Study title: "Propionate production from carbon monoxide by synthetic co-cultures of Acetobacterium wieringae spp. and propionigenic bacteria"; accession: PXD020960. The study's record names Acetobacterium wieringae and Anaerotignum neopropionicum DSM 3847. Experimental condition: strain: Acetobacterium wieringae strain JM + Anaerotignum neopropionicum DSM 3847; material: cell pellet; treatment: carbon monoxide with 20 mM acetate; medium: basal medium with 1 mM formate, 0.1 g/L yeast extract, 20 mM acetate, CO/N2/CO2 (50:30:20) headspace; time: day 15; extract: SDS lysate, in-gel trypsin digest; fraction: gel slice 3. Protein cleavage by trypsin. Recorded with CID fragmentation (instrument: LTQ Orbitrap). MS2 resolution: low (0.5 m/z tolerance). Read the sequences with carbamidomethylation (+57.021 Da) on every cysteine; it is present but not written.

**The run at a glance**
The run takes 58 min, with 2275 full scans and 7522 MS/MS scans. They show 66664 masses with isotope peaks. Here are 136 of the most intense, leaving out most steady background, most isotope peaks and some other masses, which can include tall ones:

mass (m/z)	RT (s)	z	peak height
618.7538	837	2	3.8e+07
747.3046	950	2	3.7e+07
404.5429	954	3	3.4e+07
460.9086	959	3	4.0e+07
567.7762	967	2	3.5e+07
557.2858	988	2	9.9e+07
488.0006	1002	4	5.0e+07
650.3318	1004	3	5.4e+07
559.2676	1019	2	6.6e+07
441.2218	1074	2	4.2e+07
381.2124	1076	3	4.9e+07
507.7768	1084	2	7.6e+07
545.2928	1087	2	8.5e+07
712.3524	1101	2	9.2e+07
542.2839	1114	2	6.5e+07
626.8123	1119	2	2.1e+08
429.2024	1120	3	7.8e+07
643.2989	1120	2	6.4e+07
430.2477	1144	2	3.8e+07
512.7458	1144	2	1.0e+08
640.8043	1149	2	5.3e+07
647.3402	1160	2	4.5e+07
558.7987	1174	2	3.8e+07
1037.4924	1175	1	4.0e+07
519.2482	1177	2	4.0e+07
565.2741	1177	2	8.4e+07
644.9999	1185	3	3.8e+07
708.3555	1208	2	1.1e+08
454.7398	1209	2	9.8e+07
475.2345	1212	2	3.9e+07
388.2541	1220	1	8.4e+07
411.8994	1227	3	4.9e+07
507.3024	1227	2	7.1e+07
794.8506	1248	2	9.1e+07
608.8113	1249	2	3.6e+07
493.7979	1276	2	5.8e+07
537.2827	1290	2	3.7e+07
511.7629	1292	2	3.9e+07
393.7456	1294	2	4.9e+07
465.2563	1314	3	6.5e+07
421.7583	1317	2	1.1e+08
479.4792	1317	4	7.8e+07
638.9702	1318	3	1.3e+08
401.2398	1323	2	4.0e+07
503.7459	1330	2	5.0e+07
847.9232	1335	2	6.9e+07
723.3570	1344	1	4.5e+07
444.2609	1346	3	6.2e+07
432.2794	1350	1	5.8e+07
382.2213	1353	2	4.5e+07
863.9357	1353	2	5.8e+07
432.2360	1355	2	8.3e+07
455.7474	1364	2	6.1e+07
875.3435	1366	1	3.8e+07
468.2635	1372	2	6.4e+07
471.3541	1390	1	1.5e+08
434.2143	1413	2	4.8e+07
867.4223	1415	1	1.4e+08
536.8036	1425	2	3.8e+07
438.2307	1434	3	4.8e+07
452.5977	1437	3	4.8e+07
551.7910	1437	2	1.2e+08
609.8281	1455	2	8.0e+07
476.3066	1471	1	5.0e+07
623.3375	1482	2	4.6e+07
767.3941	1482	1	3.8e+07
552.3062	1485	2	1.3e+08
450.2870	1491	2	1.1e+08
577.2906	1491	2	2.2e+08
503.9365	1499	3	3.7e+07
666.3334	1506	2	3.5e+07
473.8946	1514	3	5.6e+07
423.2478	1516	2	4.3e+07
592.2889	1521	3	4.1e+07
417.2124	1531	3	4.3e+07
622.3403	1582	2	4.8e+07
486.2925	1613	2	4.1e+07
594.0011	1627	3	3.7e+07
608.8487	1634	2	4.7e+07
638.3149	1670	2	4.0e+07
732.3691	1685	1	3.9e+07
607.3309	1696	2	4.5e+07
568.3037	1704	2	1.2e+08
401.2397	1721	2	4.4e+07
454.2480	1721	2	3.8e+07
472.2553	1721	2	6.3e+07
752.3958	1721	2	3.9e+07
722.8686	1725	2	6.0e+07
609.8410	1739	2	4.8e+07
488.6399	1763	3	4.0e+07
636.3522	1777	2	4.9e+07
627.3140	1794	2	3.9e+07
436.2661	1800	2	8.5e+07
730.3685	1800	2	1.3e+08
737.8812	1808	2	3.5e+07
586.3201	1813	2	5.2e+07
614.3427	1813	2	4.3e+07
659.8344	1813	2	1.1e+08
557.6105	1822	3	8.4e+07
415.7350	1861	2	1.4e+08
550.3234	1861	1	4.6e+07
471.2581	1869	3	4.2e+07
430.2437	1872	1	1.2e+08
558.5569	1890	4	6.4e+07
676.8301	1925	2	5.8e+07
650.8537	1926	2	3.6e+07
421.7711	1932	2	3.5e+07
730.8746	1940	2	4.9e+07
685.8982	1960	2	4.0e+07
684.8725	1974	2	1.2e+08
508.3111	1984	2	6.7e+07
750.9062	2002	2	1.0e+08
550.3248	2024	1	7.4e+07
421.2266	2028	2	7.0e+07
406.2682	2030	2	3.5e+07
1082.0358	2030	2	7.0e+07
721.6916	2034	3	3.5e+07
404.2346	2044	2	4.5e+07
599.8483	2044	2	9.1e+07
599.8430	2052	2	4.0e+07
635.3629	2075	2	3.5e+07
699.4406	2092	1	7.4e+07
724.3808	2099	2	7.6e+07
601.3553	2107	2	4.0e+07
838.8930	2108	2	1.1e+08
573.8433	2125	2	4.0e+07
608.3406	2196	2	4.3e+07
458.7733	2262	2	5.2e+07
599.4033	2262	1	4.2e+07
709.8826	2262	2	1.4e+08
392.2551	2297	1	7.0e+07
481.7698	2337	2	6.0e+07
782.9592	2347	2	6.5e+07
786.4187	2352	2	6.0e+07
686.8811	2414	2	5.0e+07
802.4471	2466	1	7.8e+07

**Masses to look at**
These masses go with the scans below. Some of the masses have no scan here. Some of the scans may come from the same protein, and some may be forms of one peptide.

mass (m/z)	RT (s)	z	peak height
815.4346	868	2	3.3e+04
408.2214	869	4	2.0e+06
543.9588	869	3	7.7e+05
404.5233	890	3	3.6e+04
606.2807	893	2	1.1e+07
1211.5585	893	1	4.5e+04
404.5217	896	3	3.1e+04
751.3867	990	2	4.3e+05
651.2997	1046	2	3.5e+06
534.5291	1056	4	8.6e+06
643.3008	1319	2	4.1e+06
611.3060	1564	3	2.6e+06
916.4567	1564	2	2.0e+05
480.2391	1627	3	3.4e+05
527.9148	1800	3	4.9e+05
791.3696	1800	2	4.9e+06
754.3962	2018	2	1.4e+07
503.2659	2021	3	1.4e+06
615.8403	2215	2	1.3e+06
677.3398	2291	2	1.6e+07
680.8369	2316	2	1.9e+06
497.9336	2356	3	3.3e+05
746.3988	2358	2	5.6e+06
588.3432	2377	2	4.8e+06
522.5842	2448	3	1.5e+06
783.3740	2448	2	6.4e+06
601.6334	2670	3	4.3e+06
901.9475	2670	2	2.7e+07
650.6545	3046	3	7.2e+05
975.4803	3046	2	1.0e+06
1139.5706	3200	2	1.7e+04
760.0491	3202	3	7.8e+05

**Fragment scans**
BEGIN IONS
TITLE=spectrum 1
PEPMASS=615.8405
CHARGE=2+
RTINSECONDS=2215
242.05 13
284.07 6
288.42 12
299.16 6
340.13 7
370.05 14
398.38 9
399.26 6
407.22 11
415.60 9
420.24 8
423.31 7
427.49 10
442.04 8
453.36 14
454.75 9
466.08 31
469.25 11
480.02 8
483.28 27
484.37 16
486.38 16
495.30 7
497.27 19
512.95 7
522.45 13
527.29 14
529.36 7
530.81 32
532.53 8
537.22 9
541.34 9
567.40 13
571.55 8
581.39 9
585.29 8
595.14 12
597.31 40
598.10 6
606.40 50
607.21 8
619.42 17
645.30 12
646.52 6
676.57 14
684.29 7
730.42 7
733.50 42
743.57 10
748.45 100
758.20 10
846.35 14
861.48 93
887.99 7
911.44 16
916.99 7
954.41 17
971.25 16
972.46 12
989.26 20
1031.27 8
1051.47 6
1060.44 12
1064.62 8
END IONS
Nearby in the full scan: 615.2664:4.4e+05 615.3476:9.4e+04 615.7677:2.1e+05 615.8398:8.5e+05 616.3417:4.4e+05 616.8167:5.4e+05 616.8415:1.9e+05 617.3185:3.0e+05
Assigned peaks: 242.05 [b3+]; 370.05 [b4+]; 407.22 [y3+]; 483.28 [b5+]; 495.30 [y8++]; 522.45 [y4+]; 530.81 [y9++]; 606.40 [p-H2O++]; 619.42 [y5+]; 730.42 [y6-H2O+]; 748.45 [y6+]; 861.48 [y7+]; 954.41 [b9-NH3+]; 1060.44 [y9+]
Candidate: AVAQLEPDFLK
Certainty: 0.99
Competing matches: none in contention

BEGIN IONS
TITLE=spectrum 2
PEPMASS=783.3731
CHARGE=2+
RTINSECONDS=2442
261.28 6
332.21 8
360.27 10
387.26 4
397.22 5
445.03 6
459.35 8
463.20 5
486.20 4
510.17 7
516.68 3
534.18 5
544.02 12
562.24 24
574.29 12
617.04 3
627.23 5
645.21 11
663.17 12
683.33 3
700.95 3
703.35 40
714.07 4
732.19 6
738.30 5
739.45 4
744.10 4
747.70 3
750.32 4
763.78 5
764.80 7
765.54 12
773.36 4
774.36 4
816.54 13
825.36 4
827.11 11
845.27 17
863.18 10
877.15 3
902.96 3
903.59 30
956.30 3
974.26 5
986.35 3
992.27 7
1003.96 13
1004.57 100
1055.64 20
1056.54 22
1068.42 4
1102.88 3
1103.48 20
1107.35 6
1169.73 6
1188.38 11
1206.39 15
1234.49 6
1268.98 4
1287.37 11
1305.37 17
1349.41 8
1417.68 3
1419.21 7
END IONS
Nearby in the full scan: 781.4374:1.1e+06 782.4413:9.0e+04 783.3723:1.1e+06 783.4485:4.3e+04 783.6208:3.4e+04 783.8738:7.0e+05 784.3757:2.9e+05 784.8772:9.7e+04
Assigned peaks: 261.28 [y2+]; 332.21 [b3+]; 360.27 [y3+]; 445.03 [b4-H2O+]; 459.35 [y4+]; 463.20 [b4+]; 534.18 [a5+]; 562.24 [b5+]; 574.29 [y5+]; 645.21 [b6-H2O+]; 663.17 [b6+]; 703.35 [y6+]; 732.19 [b7-H2O+]; 750.32 [b7+]; 774.36 [p-H2O++]; 816.54 [y7+]; 845.27 [b8-H2O+]; 863.18 [b8+]; 903.59 [y8+]; 974.26 [b9-H2O+]; 992.27 [b9+]; 1004.57 [y9+]; 1103.48 [y10+]; 1107.35 [b10+]; 1188.38 [b11-H2O+]; 1206.39 [b11+]; 1234.49 [y11+]; 1287.37 [b12-H2O+]; 1305.37 [b12+]; 1349.41 [y12+]
Candidate: SEDMVTSIEDVVNK
Certainty: 0.99
Competing matches: none in contention

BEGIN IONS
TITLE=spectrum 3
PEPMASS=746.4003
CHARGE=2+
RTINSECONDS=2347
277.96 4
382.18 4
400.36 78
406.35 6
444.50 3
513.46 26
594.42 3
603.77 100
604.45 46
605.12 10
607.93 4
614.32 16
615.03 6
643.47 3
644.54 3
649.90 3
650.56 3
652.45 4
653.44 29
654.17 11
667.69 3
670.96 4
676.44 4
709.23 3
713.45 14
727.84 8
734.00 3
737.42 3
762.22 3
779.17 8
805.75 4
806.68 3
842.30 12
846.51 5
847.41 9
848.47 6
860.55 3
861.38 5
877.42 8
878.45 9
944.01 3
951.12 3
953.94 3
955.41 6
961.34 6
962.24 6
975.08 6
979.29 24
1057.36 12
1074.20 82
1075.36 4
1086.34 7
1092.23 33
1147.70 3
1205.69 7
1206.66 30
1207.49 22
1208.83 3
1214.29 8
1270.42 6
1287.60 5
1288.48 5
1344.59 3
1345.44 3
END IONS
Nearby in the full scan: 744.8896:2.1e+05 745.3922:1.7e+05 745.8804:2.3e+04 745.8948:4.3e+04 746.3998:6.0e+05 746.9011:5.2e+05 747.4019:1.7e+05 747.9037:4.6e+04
Assigned peaks: 277.96 [b2+]; 382.18 [y4-H2O+]; 400.36 [y4+]; 513.46 [y5+]; 607.93 [y11++]; 614.32 [y6+]; 713.45 [y7+]; 737.42 [p-H2O++]; 762.22 [b6-NH3+]; 779.17 [b6+]; 842.30 [y8+]; 861.38 [b7-NH3+]; 878.45 [b7+]; 955.41 [y9+]; 961.34 [b8-H2O+]; 962.24 [b8-NH3+]; 979.29 [b8+]; 1086.34 [y10+]; 1092.23 [b9+]; 1270.42 [b11-H2O+]; 1345.44 [b12+]
Candidate: NYQMLEVTIPVGK
Certainty: 0.99
Competing matches: none in contention

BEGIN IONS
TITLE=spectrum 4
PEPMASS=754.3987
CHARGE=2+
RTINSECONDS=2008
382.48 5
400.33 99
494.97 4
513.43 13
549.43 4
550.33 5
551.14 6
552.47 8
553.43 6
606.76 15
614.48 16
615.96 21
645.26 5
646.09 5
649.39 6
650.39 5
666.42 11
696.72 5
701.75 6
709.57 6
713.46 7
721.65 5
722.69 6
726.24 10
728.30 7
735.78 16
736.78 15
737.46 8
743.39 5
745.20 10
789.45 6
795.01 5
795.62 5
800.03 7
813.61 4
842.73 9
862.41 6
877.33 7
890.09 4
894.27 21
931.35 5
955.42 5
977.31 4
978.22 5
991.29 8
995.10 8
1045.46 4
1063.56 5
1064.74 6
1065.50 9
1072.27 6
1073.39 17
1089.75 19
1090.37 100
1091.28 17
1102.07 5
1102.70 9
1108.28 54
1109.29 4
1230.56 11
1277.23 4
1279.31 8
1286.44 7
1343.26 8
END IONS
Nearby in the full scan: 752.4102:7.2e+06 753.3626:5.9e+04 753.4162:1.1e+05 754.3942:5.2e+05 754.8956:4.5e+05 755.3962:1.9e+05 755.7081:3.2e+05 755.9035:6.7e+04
Against scan 3, this peptide measures about 16.00 Da heavier. Recurring here: scan 3's y4+, y5+, y6+, y7+ and y8+. Moved by the same mass, divided by the ion's charge: that scan's b7+ to 894.27, b9+ to 1108.28, y10+ to 1102.70, y11++ to 615.96.
Assigned peaks: 400.33 [y4+]; 513.43 [y5+]; 614.48 [y6+]; 615.96 [y11++]; 649.39 [b5-NH3+]; 666.42 [b5+]; 713.46 [y7+]; 842.73 [y8+]; 877.33 [b7-NH3+]; 894.27 [b7+]; 1102.70 [y10+]; 1108.28 [b9+]; 1109.29 [b9+ 13C]; 1230.56 [y11+]
Candidate: NYQM[Oxidation]LEVTIPVGK
Certainty: 0.99
Competing matches: none in contention

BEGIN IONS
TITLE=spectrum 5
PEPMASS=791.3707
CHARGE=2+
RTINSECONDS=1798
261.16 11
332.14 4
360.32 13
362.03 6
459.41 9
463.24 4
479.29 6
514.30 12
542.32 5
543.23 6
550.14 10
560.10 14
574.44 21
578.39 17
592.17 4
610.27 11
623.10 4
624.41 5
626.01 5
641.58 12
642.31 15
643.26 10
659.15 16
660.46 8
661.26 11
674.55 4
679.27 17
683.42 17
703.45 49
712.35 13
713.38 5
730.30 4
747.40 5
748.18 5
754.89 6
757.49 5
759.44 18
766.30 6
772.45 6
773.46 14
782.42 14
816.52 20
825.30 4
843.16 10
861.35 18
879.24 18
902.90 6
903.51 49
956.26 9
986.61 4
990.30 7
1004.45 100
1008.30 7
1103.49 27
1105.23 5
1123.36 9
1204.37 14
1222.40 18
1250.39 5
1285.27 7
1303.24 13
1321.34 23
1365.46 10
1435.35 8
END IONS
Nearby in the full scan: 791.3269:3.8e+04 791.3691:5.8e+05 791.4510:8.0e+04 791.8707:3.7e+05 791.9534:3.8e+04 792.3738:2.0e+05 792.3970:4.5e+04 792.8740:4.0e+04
Compared with scan 2, this peptide measures about 16.00 Da heavier. Shared peaks include scan 2's y3+, y4+, y5+, y6+, y7+, y8+, y9+ and y10+. Moved by the same mass: scan 2's b4+ to 479.29, b5+ to 578.39, b6+ to 679.27, b7+ to 766.30, b8+ to 879.24.
Assigned peaks: 261.16 [y2+]; 332.14 [b3+]; 360.32 [y3+]; 459.41 [y4+]; 479.29 [b4+]; 550.14 [a5+]; 560.10 [b5-H2O+]; 574.44 [y5+]; 578.39 [b5+]; 626.01 [y11++]; 661.26 [b6-H2O+]; 679.27 [b6+]; 683.42 [y12++]; 703.45 [y6+]; 766.30 [b7+]; 782.42 [p-H2O++]; 816.52 [y7+]; 861.35 [b8-H2O+]; 879.24 [b8+]; 903.51 [y8+]; 986.61 [y9-H2O+]; 990.30 [b9-H2O+]; 1004.45 [y9+]; 1008.30 [b9+]; 1103.49 [y10+]; 1123.36 [b10+]; 1204.37 [b11-H2O+]; 1222.40 [b11+]; 1365.46 [y12+]
Candidate: SEDM[Oxidation]VTSIEDVVNK
Certainty: 0.99
Competing matches: none in contention

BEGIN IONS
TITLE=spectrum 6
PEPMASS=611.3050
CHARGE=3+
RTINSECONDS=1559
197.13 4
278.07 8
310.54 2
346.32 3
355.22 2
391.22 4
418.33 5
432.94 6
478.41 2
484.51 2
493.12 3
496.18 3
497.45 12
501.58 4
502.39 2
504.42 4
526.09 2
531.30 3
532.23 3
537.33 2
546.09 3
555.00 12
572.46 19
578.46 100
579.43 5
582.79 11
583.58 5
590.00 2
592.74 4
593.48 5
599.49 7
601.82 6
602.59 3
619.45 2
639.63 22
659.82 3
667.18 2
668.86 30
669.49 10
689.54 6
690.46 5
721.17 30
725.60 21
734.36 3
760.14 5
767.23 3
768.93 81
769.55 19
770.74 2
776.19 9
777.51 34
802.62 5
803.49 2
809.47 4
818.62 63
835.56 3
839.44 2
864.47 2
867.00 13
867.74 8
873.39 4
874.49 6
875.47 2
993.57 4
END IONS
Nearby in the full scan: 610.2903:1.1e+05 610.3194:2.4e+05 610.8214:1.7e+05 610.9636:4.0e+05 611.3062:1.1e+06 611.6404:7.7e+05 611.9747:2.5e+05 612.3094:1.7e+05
Assigned peaks: 197.13 [b2+]; 496.18 [b5+]; 497.45 [y9++]; 504.42 [y4+]; 555.00 [y10++]; 572.46 [y16-H2O+++]; 578.46 [y16+++]; 619.45 [y5+]; 668.86 [y12++]; 725.60 [y13++]; 734.36 [y6+]; 768.93 [y14++]; 818.62 [y15++]; 839.44 [b8+]; 867.00 [y16++]; 993.57 [y9+]
Candidate: VPVSILDDGTTDDSNKR
Certainty: 0.99
Competing matches: none in contention

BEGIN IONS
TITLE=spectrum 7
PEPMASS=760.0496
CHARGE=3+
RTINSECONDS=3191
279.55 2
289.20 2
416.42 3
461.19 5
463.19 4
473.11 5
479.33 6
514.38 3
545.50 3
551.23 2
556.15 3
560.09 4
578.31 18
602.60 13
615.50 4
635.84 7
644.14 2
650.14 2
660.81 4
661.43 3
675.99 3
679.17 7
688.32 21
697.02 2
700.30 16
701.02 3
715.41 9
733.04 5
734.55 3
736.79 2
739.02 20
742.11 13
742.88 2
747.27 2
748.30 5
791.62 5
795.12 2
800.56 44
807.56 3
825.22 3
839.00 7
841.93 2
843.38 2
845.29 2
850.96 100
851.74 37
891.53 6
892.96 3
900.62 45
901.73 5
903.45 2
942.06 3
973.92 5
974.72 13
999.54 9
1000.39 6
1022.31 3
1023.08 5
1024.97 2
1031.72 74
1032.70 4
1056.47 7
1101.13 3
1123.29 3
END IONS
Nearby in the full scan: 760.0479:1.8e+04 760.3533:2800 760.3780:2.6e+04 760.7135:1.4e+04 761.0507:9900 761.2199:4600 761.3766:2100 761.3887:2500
Relative to scan 5, the neutral mass is about 696.40 Da heavier. The peaks in common include scan 5's b6+. Moved by the same mass, divided by the ion's charge: that scan's y3+ to 1056.47 (y9+ here), y12++ to 1031.72 (y18++ here).
Assigned peaks: 578.31 [b5+ or y10++]; 602.60 [y5+ or b11-H2O++]; 635.84 [y11++]; 679.17 [b6+]; 688.32 [y18+++]; 700.30 [y12++]; 715.41 [y6+]; 800.56 [y14++]; 839.00 [b15++]; 843.38 [y7+]; 850.96 [y15++]; 900.62 [y16++]; 903.45 [b16++]; 1031.72 [y18++]; 1056.47 [y9+]
Candidate: SEDM[Oxidation]VTSIEDVVNKLEGQLR
Certainty: 0.99
Competing matches: none in contention

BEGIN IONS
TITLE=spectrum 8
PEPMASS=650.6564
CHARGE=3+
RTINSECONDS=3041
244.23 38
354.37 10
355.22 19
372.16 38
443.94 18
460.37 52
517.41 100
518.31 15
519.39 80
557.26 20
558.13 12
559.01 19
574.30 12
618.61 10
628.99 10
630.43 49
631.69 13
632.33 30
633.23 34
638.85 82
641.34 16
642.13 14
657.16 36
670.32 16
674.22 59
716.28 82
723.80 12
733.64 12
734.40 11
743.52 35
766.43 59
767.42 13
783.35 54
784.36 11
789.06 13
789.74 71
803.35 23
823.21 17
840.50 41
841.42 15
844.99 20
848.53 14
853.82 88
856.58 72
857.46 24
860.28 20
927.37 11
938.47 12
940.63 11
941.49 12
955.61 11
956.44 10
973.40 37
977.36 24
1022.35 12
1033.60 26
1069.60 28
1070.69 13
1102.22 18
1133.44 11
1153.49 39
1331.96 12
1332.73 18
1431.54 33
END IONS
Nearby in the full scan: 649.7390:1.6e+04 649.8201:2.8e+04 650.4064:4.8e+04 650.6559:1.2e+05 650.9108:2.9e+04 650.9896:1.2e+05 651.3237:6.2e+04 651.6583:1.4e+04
Assigned peaks: 244.23 [y2+]; 372.16 [y3+]; 519.39 [y4+]; 574.30 [y10++]; 638.85 [y11++]; 674.22 [b6+]; 716.28 [b13++]; 723.80 [y13++]; 789.74 [b14++]; 803.35 [b7+]; 844.99 [y15++ or b15-H2O++]; 853.82 [b15++]; 860.28 [b8+]; 973.40 [b9+]; 977.36 [y8+]; 1431.54 [b13+]
Candidate: FNLEGIEGLEDDVFQPK
Certainty: 0.99
Competing matches: none in contention

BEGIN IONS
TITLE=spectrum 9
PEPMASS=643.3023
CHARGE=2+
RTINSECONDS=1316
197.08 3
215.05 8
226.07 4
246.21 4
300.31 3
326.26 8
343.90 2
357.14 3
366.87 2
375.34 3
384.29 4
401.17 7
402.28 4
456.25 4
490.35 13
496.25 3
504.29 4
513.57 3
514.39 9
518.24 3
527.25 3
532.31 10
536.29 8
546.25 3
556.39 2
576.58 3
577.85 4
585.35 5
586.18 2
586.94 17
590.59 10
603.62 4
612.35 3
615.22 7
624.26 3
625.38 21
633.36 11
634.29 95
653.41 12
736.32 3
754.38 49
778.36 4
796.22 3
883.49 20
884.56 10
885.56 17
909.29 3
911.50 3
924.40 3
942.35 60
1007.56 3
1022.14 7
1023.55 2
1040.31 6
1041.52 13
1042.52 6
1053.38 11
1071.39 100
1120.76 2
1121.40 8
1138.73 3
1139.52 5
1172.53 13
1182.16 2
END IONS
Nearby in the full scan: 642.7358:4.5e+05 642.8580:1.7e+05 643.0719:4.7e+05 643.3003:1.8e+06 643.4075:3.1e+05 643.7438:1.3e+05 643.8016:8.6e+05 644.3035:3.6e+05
Assigned peaks: 197.08 [b2-H2O+]; 215.05 [b2+]; 246.21 [y2+]; 326.26 [b3-H2O+]; 357.14 [y3-H2O+]; 375.34 [y3+]; 401.17 [b4+]; 490.35 [y4+]; 504.29 [a5+]; 514.39 [b5-H2O+]; 532.31 [b5+]; 536.29 [y9++]; 586.94 [y10++]; 615.22 [b6-H2O+]; 633.36 [b6+]; 634.29 [p-H2O++]; 653.41 [y5+]; 736.32 [y6-H2O+]; 754.38 [y6+]; 778.36 [b7-H2O+]; 796.22 [b7+]; 883.49 [a8+]; 885.56 [y7+]; 911.50 [b8+]; 924.40 [y8-H2O+]; 942.35 [y8+]; 1040.31 [b9+]; 1053.38 [y9-H2O+]; 1071.39 [y9+]; 1121.40 [b10-H2O+]; 1139.52 [b10+]; 1172.53 [y10+]
Candidate: ITEGMTYDEVK
Certainty: 0.99
Competing matches: none in contention

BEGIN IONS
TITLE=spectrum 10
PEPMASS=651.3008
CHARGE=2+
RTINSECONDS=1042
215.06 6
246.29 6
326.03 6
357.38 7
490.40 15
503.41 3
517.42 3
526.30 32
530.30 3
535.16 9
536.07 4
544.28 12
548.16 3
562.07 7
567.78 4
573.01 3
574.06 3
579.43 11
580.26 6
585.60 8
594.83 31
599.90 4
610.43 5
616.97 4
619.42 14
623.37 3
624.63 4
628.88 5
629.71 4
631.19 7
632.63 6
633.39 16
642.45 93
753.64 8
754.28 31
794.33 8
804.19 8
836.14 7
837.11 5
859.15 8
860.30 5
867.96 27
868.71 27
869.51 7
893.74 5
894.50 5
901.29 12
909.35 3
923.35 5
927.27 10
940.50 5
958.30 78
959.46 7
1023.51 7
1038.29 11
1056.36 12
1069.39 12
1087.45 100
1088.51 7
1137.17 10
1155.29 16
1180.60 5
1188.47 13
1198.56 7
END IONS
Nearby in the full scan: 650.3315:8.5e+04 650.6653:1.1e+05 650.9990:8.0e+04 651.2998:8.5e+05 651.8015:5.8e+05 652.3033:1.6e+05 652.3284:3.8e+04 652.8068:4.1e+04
Compared with scan 9, the neutral mass is about 16.00 Da heavier. The peaks in common include scan 9's b2+ and y6+. Moved by the same mass: scan 9's b5+ to 548.16, b8+ to 927.27, b9+ to 1056.36, b10+ to 1155.29, y7+ to 901.29.
Assigned peaks: 215.06 [b2+]; 326.03 [b3-H2O+]; 530.30 [b5-H2O+]; 535.16 [y9-H2O++]; 544.28 [y9++]; 548.16 [b5+]; 594.83 [y10++]; 631.19 [b6-H2O+]; 642.45 [p-H2O++]; 754.28 [y6+]; 794.33 [b7-H2O+]; 901.29 [y7+]; 909.35 [b8-H2O+]; 927.27 [b8+]; 958.30 [y8+]; 959.46 [y8+ 13C]; 1038.29 [b9-H2O+]; 1056.36 [b9+]; 1069.39 [y9-H2O+]; 1087.45 [y9+]; 1088.51 [y9+ 13C]; 1155.29 [b10+]; 1188.47 [y10+]
Candidate: ITEGM[Oxidation]TYDEVK
Certainty: 0.99
Competing matches: none in contention

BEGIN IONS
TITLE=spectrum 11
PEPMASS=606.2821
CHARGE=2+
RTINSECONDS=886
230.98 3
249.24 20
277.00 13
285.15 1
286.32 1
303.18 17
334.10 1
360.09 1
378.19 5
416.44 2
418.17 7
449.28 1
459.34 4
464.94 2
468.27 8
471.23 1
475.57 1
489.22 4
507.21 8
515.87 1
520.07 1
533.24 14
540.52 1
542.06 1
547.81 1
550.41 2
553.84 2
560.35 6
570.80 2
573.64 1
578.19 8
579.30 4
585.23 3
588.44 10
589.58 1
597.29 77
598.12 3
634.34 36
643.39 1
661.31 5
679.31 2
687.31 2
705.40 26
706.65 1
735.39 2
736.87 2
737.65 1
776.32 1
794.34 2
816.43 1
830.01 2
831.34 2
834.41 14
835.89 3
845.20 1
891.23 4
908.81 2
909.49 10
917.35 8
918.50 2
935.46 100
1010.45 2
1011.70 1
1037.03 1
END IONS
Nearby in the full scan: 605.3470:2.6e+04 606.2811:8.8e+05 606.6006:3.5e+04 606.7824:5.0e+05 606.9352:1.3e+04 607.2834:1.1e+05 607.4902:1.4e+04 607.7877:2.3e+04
Assigned peaks: 249.24 [a2+]; 277.00 [b2+]; 303.18 [y2+]; 378.19 [b3+]; 418.17 [y3+]; 459.34 [y8-H2O++]; 468.27 [y8++]; 489.22 [b4-H2O+]; 507.21 [b4+]; 533.24 [y4+]; 560.35 [b5-H2O+]; 578.19 [b5+]; 579.30 [b5+ 13C]; 597.29 [p-H2O++]; 634.34 [y5+]; 661.31 [b6-H2O+]; 679.31 [b6+]; 687.31 [y6-H2O+]; 705.40 [y6+]; 794.34 [b7+]; 834.41 [y7+]; 909.49 [b8+]; 917.35 [y8-H2O+]; 918.50 [y8-H2O+ 13C]; 935.46 [y8+]
Candidate: YITEATDDQR
Certainty: 0.99
Competing matches: none in contention

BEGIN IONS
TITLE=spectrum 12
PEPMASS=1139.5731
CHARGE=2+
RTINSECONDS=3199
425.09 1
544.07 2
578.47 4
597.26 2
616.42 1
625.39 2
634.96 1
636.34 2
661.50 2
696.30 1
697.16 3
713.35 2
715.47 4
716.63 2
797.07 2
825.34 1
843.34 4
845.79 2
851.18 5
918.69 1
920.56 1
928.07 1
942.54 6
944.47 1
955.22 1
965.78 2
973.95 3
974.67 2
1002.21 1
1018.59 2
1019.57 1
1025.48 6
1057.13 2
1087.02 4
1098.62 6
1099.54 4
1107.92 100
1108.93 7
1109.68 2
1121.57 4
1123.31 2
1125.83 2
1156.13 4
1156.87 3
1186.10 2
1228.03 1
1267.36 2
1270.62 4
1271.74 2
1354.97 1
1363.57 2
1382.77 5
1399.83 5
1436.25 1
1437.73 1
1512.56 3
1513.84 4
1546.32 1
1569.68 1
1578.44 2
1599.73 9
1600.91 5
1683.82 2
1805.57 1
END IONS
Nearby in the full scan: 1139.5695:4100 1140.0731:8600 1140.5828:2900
Relative to scan 5, the neutral mass is about 696.40 Da heavier. Shifted by that mass, divided by the ion's charge: scan 5's y5+ to 1270.62 (y11+ here), y6+ to 1399.83 (y12+ here), y8+ to 1599.73 (y14+ here), y11++ to 973.95 (y17++ here).
Assigned peaks: 715.47 [y6+]; 716.63 [y6+ 13C]; 843.34 [y7+]; 973.95 [y17++]; 1087.02 [y19-H2O++]; 1270.62 [y11+]; 1271.74 [y11+ 13C]; 1382.77 [y12-NH3+]; 1399.83 [y12+]; 1599.73 [y14+]; 1600.91 [y14+ 13C]
Candidate: SEDM[Oxidation]VTSIEDVVNKLEGQLR
Certainty: 0.98
Competing matches: none in contention

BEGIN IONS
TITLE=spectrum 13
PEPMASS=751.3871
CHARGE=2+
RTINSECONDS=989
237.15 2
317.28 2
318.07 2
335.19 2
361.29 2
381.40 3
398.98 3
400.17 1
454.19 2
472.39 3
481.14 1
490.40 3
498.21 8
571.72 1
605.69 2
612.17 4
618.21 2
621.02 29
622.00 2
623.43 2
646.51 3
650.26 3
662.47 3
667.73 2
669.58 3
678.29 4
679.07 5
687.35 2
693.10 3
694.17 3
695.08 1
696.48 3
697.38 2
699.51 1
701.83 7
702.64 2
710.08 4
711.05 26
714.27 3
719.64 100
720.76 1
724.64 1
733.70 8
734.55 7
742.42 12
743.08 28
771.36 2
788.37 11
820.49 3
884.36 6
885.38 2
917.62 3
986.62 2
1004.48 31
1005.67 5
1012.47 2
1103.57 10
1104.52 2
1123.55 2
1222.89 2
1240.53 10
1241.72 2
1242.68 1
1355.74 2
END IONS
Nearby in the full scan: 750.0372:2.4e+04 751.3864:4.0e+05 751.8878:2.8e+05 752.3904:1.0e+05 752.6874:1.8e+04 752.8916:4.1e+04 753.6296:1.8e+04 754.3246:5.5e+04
Assigned peaks: 361.29 [y3+]; 398.98 [b3+]; 481.14 [b4-NH3+]; 490.40 [y4+]; 498.21 [b4+]; 621.02 [y11++]; 714.27 [b6+]; 742.42 [p-H2O++]; 743.08 [p-NH3++]; 788.37 [y7+]; 884.36 [b8+]; 885.38 [b8+ 13C]; 917.62 [y8+]; 986.62 [y9-H2O+]; 1004.48 [y9+]; 1005.67 [y9+ 13C]; 1012.47 [b9+]; 1103.57 [y10+]; 1104.52 [y10+ 13C]; 1123.55 [b10-H2O+]; 1240.53 [y11+]; 1241.72 [y11+ 13C]; 1355.74 [b12+]
Candidate: NM[Oxidation]HVSEGLKETLK
Certainty: 0.99
Competing matches: none in contention

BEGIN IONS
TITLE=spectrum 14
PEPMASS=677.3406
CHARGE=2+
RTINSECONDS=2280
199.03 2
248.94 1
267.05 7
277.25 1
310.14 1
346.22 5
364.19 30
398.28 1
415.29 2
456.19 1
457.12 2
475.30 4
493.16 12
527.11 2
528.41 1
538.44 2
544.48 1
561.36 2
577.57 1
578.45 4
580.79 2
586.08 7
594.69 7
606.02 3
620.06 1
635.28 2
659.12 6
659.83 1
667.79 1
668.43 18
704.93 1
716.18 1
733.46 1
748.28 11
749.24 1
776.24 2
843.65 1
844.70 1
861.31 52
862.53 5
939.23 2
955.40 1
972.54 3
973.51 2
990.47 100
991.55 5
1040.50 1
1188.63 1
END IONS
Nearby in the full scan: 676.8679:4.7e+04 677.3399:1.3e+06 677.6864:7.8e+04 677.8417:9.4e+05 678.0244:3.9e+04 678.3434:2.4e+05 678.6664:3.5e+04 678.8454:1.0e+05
Assigned peaks: 267.05 [y2+]; 346.22 [y3-H2O+]; 364.19 [y3+]; 475.30 [y4-H2O+]; 493.16 [y4+]; 561.36 [b5-NH3+]; 594.69 [b11++]; 606.02 [y5+]; 635.28 [b6+]; 668.43 [p-H2O++]; 748.28 [b7+]; 749.24 [b7+ 13C]; 861.31 [b8+]; 939.23 [y8+]; 972.54 [b9-H2O+]; 990.47 [b9+]; 991.55 [b9+ 13C]
Candidate: KDGNYGLIEPTF
Certainty: 0.99
Competing matches: none in contention

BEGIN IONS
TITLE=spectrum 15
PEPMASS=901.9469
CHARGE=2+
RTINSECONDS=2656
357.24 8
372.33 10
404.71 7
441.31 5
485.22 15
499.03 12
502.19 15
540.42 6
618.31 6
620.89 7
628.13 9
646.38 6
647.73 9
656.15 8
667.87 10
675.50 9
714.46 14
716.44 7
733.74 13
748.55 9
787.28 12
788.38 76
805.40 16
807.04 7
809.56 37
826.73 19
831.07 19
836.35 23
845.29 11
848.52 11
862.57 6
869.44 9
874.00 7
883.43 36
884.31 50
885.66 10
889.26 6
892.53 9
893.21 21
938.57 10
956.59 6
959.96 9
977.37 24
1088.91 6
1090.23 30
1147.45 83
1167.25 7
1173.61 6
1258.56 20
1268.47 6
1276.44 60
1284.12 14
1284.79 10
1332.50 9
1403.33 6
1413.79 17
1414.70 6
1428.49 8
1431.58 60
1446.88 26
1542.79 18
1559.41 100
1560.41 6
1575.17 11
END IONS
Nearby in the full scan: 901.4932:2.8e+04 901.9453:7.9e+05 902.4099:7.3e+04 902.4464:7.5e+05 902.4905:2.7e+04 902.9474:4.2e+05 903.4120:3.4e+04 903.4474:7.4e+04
Relative to scan 8, the neutral mass is about 147.07 Da lighter. Shared peaks include scan 8's y3+ and y8+. Moved by the same mass: scan 8's b7+ to 656.15 (b6+ here).
Assigned peaks: 357.24 [b3+]; 372.33 [y3+]; 502.19 [y4-NH3+]; 618.31 [y5+]; 628.13 [a6+]; 656.15 [b6+]; 788.38 [y14++]; 848.52 [y7+]; 977.37 [y8+]; 1090.23 [y9+]; 1147.45 [y10+]; 1167.25 [b11-H2O+]; 1258.56 [y11-H2O+]; 1276.44 [y11+]; 1431.58 [b13+]; 1559.41 [b14+]; 1560.41 [b14+ 13C]
Candidate: NLEGIEGLEDDVFQPK
Certainty: 0.99
Competing matches: none in contention

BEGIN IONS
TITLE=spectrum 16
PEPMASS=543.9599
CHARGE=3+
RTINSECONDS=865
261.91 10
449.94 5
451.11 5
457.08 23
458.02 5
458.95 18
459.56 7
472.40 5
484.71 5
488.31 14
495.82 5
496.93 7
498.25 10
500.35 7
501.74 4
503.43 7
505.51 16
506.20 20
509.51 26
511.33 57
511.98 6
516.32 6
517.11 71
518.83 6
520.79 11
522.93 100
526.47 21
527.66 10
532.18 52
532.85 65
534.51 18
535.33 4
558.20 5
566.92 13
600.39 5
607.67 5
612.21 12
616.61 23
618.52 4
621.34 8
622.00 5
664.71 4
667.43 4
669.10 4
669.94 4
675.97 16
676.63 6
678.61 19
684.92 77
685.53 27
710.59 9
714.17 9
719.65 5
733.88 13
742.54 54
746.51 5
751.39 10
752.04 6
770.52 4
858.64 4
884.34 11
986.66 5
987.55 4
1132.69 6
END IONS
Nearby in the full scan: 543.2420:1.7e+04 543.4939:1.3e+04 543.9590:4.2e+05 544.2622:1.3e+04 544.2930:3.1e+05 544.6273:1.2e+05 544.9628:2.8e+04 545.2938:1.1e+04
Compared with scan 13, the neutral mass is about 128.10 Da heavier. Shared peaks include scan 13's b4+, b6+ and b8+. Shifted by that mass, divided by the ion's charge: that scan's y4+ to 618.52 (y5+ here), y9+ to 1132.69 (y10+ here), y11++ to 684.92 (y12++ here).
Assigned peaks: 261.91 [b2+]; 457.08 [y12+++]; 458.95 [y8++]; 472.40 [y4-NH3+]; 498.25 [b4+]; 506.20 [y13+++]; 522.93 [y9++]; 566.92 [y10++]; 600.39 [y5-H2O+]; 616.61 [y11++]; 618.52 [y5+]; 622.00 [b11++]; 675.97 [y12-H2O++]; 678.61 [b12++]; 684.92 [y12++]; 714.17 [b6+]; 733.88 [b13-NH3++ or b13-H2O++]; 742.54 [b13++]; 746.51 [y6+]; 884.34 [b8+]; 1132.69 [y10+]
Candidate: NM[Oxidation]HVSEGLKETLKK
Certainty: 0.99
Competing matches: none in contention

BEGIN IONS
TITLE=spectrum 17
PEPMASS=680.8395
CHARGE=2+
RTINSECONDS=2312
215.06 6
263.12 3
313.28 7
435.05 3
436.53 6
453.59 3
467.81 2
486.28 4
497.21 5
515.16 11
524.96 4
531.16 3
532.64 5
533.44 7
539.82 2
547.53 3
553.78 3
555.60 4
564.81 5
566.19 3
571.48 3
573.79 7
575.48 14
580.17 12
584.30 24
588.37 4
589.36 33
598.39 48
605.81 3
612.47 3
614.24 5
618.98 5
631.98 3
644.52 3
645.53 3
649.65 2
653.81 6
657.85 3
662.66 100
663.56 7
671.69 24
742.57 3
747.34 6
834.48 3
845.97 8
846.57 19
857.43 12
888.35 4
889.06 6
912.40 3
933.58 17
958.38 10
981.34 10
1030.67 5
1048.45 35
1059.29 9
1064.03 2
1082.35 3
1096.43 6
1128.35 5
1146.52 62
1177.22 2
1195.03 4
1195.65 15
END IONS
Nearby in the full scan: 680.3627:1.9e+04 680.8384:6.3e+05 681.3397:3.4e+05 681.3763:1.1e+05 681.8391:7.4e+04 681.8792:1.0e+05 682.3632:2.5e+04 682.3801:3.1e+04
Assigned peaks: 215.06 [b2+]; 313.28 [y2+]; 486.28 [b5-H2O+]; 497.21 [y4-H2O+]; 515.16 [y4+]; 573.79 [y10++]; 589.36 [b11-H2O++]; 598.39 [b11++]; 614.24 [y5+]; 671.69 [p-H2O++]; 747.34 [b7+]; 846.57 [b8+]; 857.43 [y7+]; 933.58 [b9+]; 958.38 [y8+]; 1048.45 [b10+]; 1059.29 [y9+]; 1146.52 [y10+]; 1195.65 [b11+]
Candidate: TISTTDKVSDFF
Certainty: 0.99
Competing matches: none in contention

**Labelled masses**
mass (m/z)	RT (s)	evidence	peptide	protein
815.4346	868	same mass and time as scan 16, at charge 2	NM[Oxidation]HVSEGLKETLKK	raiA
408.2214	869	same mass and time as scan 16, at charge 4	NM[Oxidation]HVSEGLKETLKK	raiA
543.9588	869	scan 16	NM[Oxidation]HVSEGLKETLKK	raiA
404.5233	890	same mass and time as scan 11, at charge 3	YITEATDDQR	Outer membrane protein assembly factor BamE (A0A5D0WI15)
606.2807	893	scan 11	YITEATDDQR	Outer membrane protein assembly factor BamE (A0A5D0WI15)
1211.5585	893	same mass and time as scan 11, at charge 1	YITEATDDQR	Outer membrane protein assembly factor BamE (A0A5D0WI15)
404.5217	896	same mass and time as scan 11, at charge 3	YITEATDDQR	Outer membrane protein assembly factor BamE (A0A5D0WI15)
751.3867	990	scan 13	NM[Oxidation]HVSEGLKETLK	raiA
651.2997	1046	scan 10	ITEGM[Oxidation]TYDEVK	Outer membrane protein assembly factor BamE (A0A5D0WI15)
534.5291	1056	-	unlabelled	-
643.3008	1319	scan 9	ITEGMTYDEVK	Outer membrane protein assembly factor BamE (A0A5D0WI15)
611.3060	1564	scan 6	VPVSILDDGTTDDSNKR	rmlA
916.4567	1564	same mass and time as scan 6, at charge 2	VPVSILDDGTTDDSNKR	rmlA
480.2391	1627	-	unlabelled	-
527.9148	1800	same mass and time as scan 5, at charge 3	SEDM[Oxidation]VTSIEDVVNK	raiA
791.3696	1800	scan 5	SEDM[Oxidation]VTSIEDVVNK	raiA
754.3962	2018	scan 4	NYQM[Oxidation]LEVTIPVGK	raiA
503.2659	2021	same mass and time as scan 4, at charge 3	NYQM[Oxidation]LEVTIPVGK	raiA
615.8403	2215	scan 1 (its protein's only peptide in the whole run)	AVAQLEPDFLK	Putative isomerase YddE (A0A136WDQ6) (rests on one peptide)
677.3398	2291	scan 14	KDGNYGLIEPTF	raiA
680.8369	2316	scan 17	TISTTDKVSDFF	Outer membrane protein assembly factor BamE (A0A5D0WI15)
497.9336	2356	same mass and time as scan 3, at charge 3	NYQMLEVTIPVGK	raiA
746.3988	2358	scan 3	NYQMLEVTIPVGK	raiA
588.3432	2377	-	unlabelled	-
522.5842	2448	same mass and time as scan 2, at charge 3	SEDMVTSIEDVVNK	raiA
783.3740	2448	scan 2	SEDMVTSIEDVVNK	raiA
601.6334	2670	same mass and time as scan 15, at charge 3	NLEGIEGLEDDVFQPK	raiA
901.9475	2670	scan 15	NLEGIEGLEDDVFQPK	raiA
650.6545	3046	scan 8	FNLEGIEGLEDDVFQPK	raiA
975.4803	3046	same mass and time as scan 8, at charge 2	FNLEGIEGLEDDVFQPK	raiA
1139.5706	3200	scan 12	SEDM[Oxidation]VTSIEDVVNKLEGQLR	raiA
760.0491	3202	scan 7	SEDM[Oxidation]VTSIEDVVNKLEGQLR	raiA

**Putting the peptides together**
- Scans 2, 3, 4, 5, 7, 8, 12, 13, 14, 15 and 16: 8 peptides of Ribosome hibernation promoting factor (raiA, A0A1F2PKE6, Acetobacterium wieringae). These scans cover residues 9-22, 46-58, 67-86, 103-119 and 165-176 of its 176 residues.
- Scans 9, 10, 11 and 17: 3 peptides of Outer membrane protein assembly factor BamE (FXB42_14810, A0A5D0WI15, Acetobacterium wieringae). These scans cover residues 46-57, 123-132 and 141-151 of its 205 residues.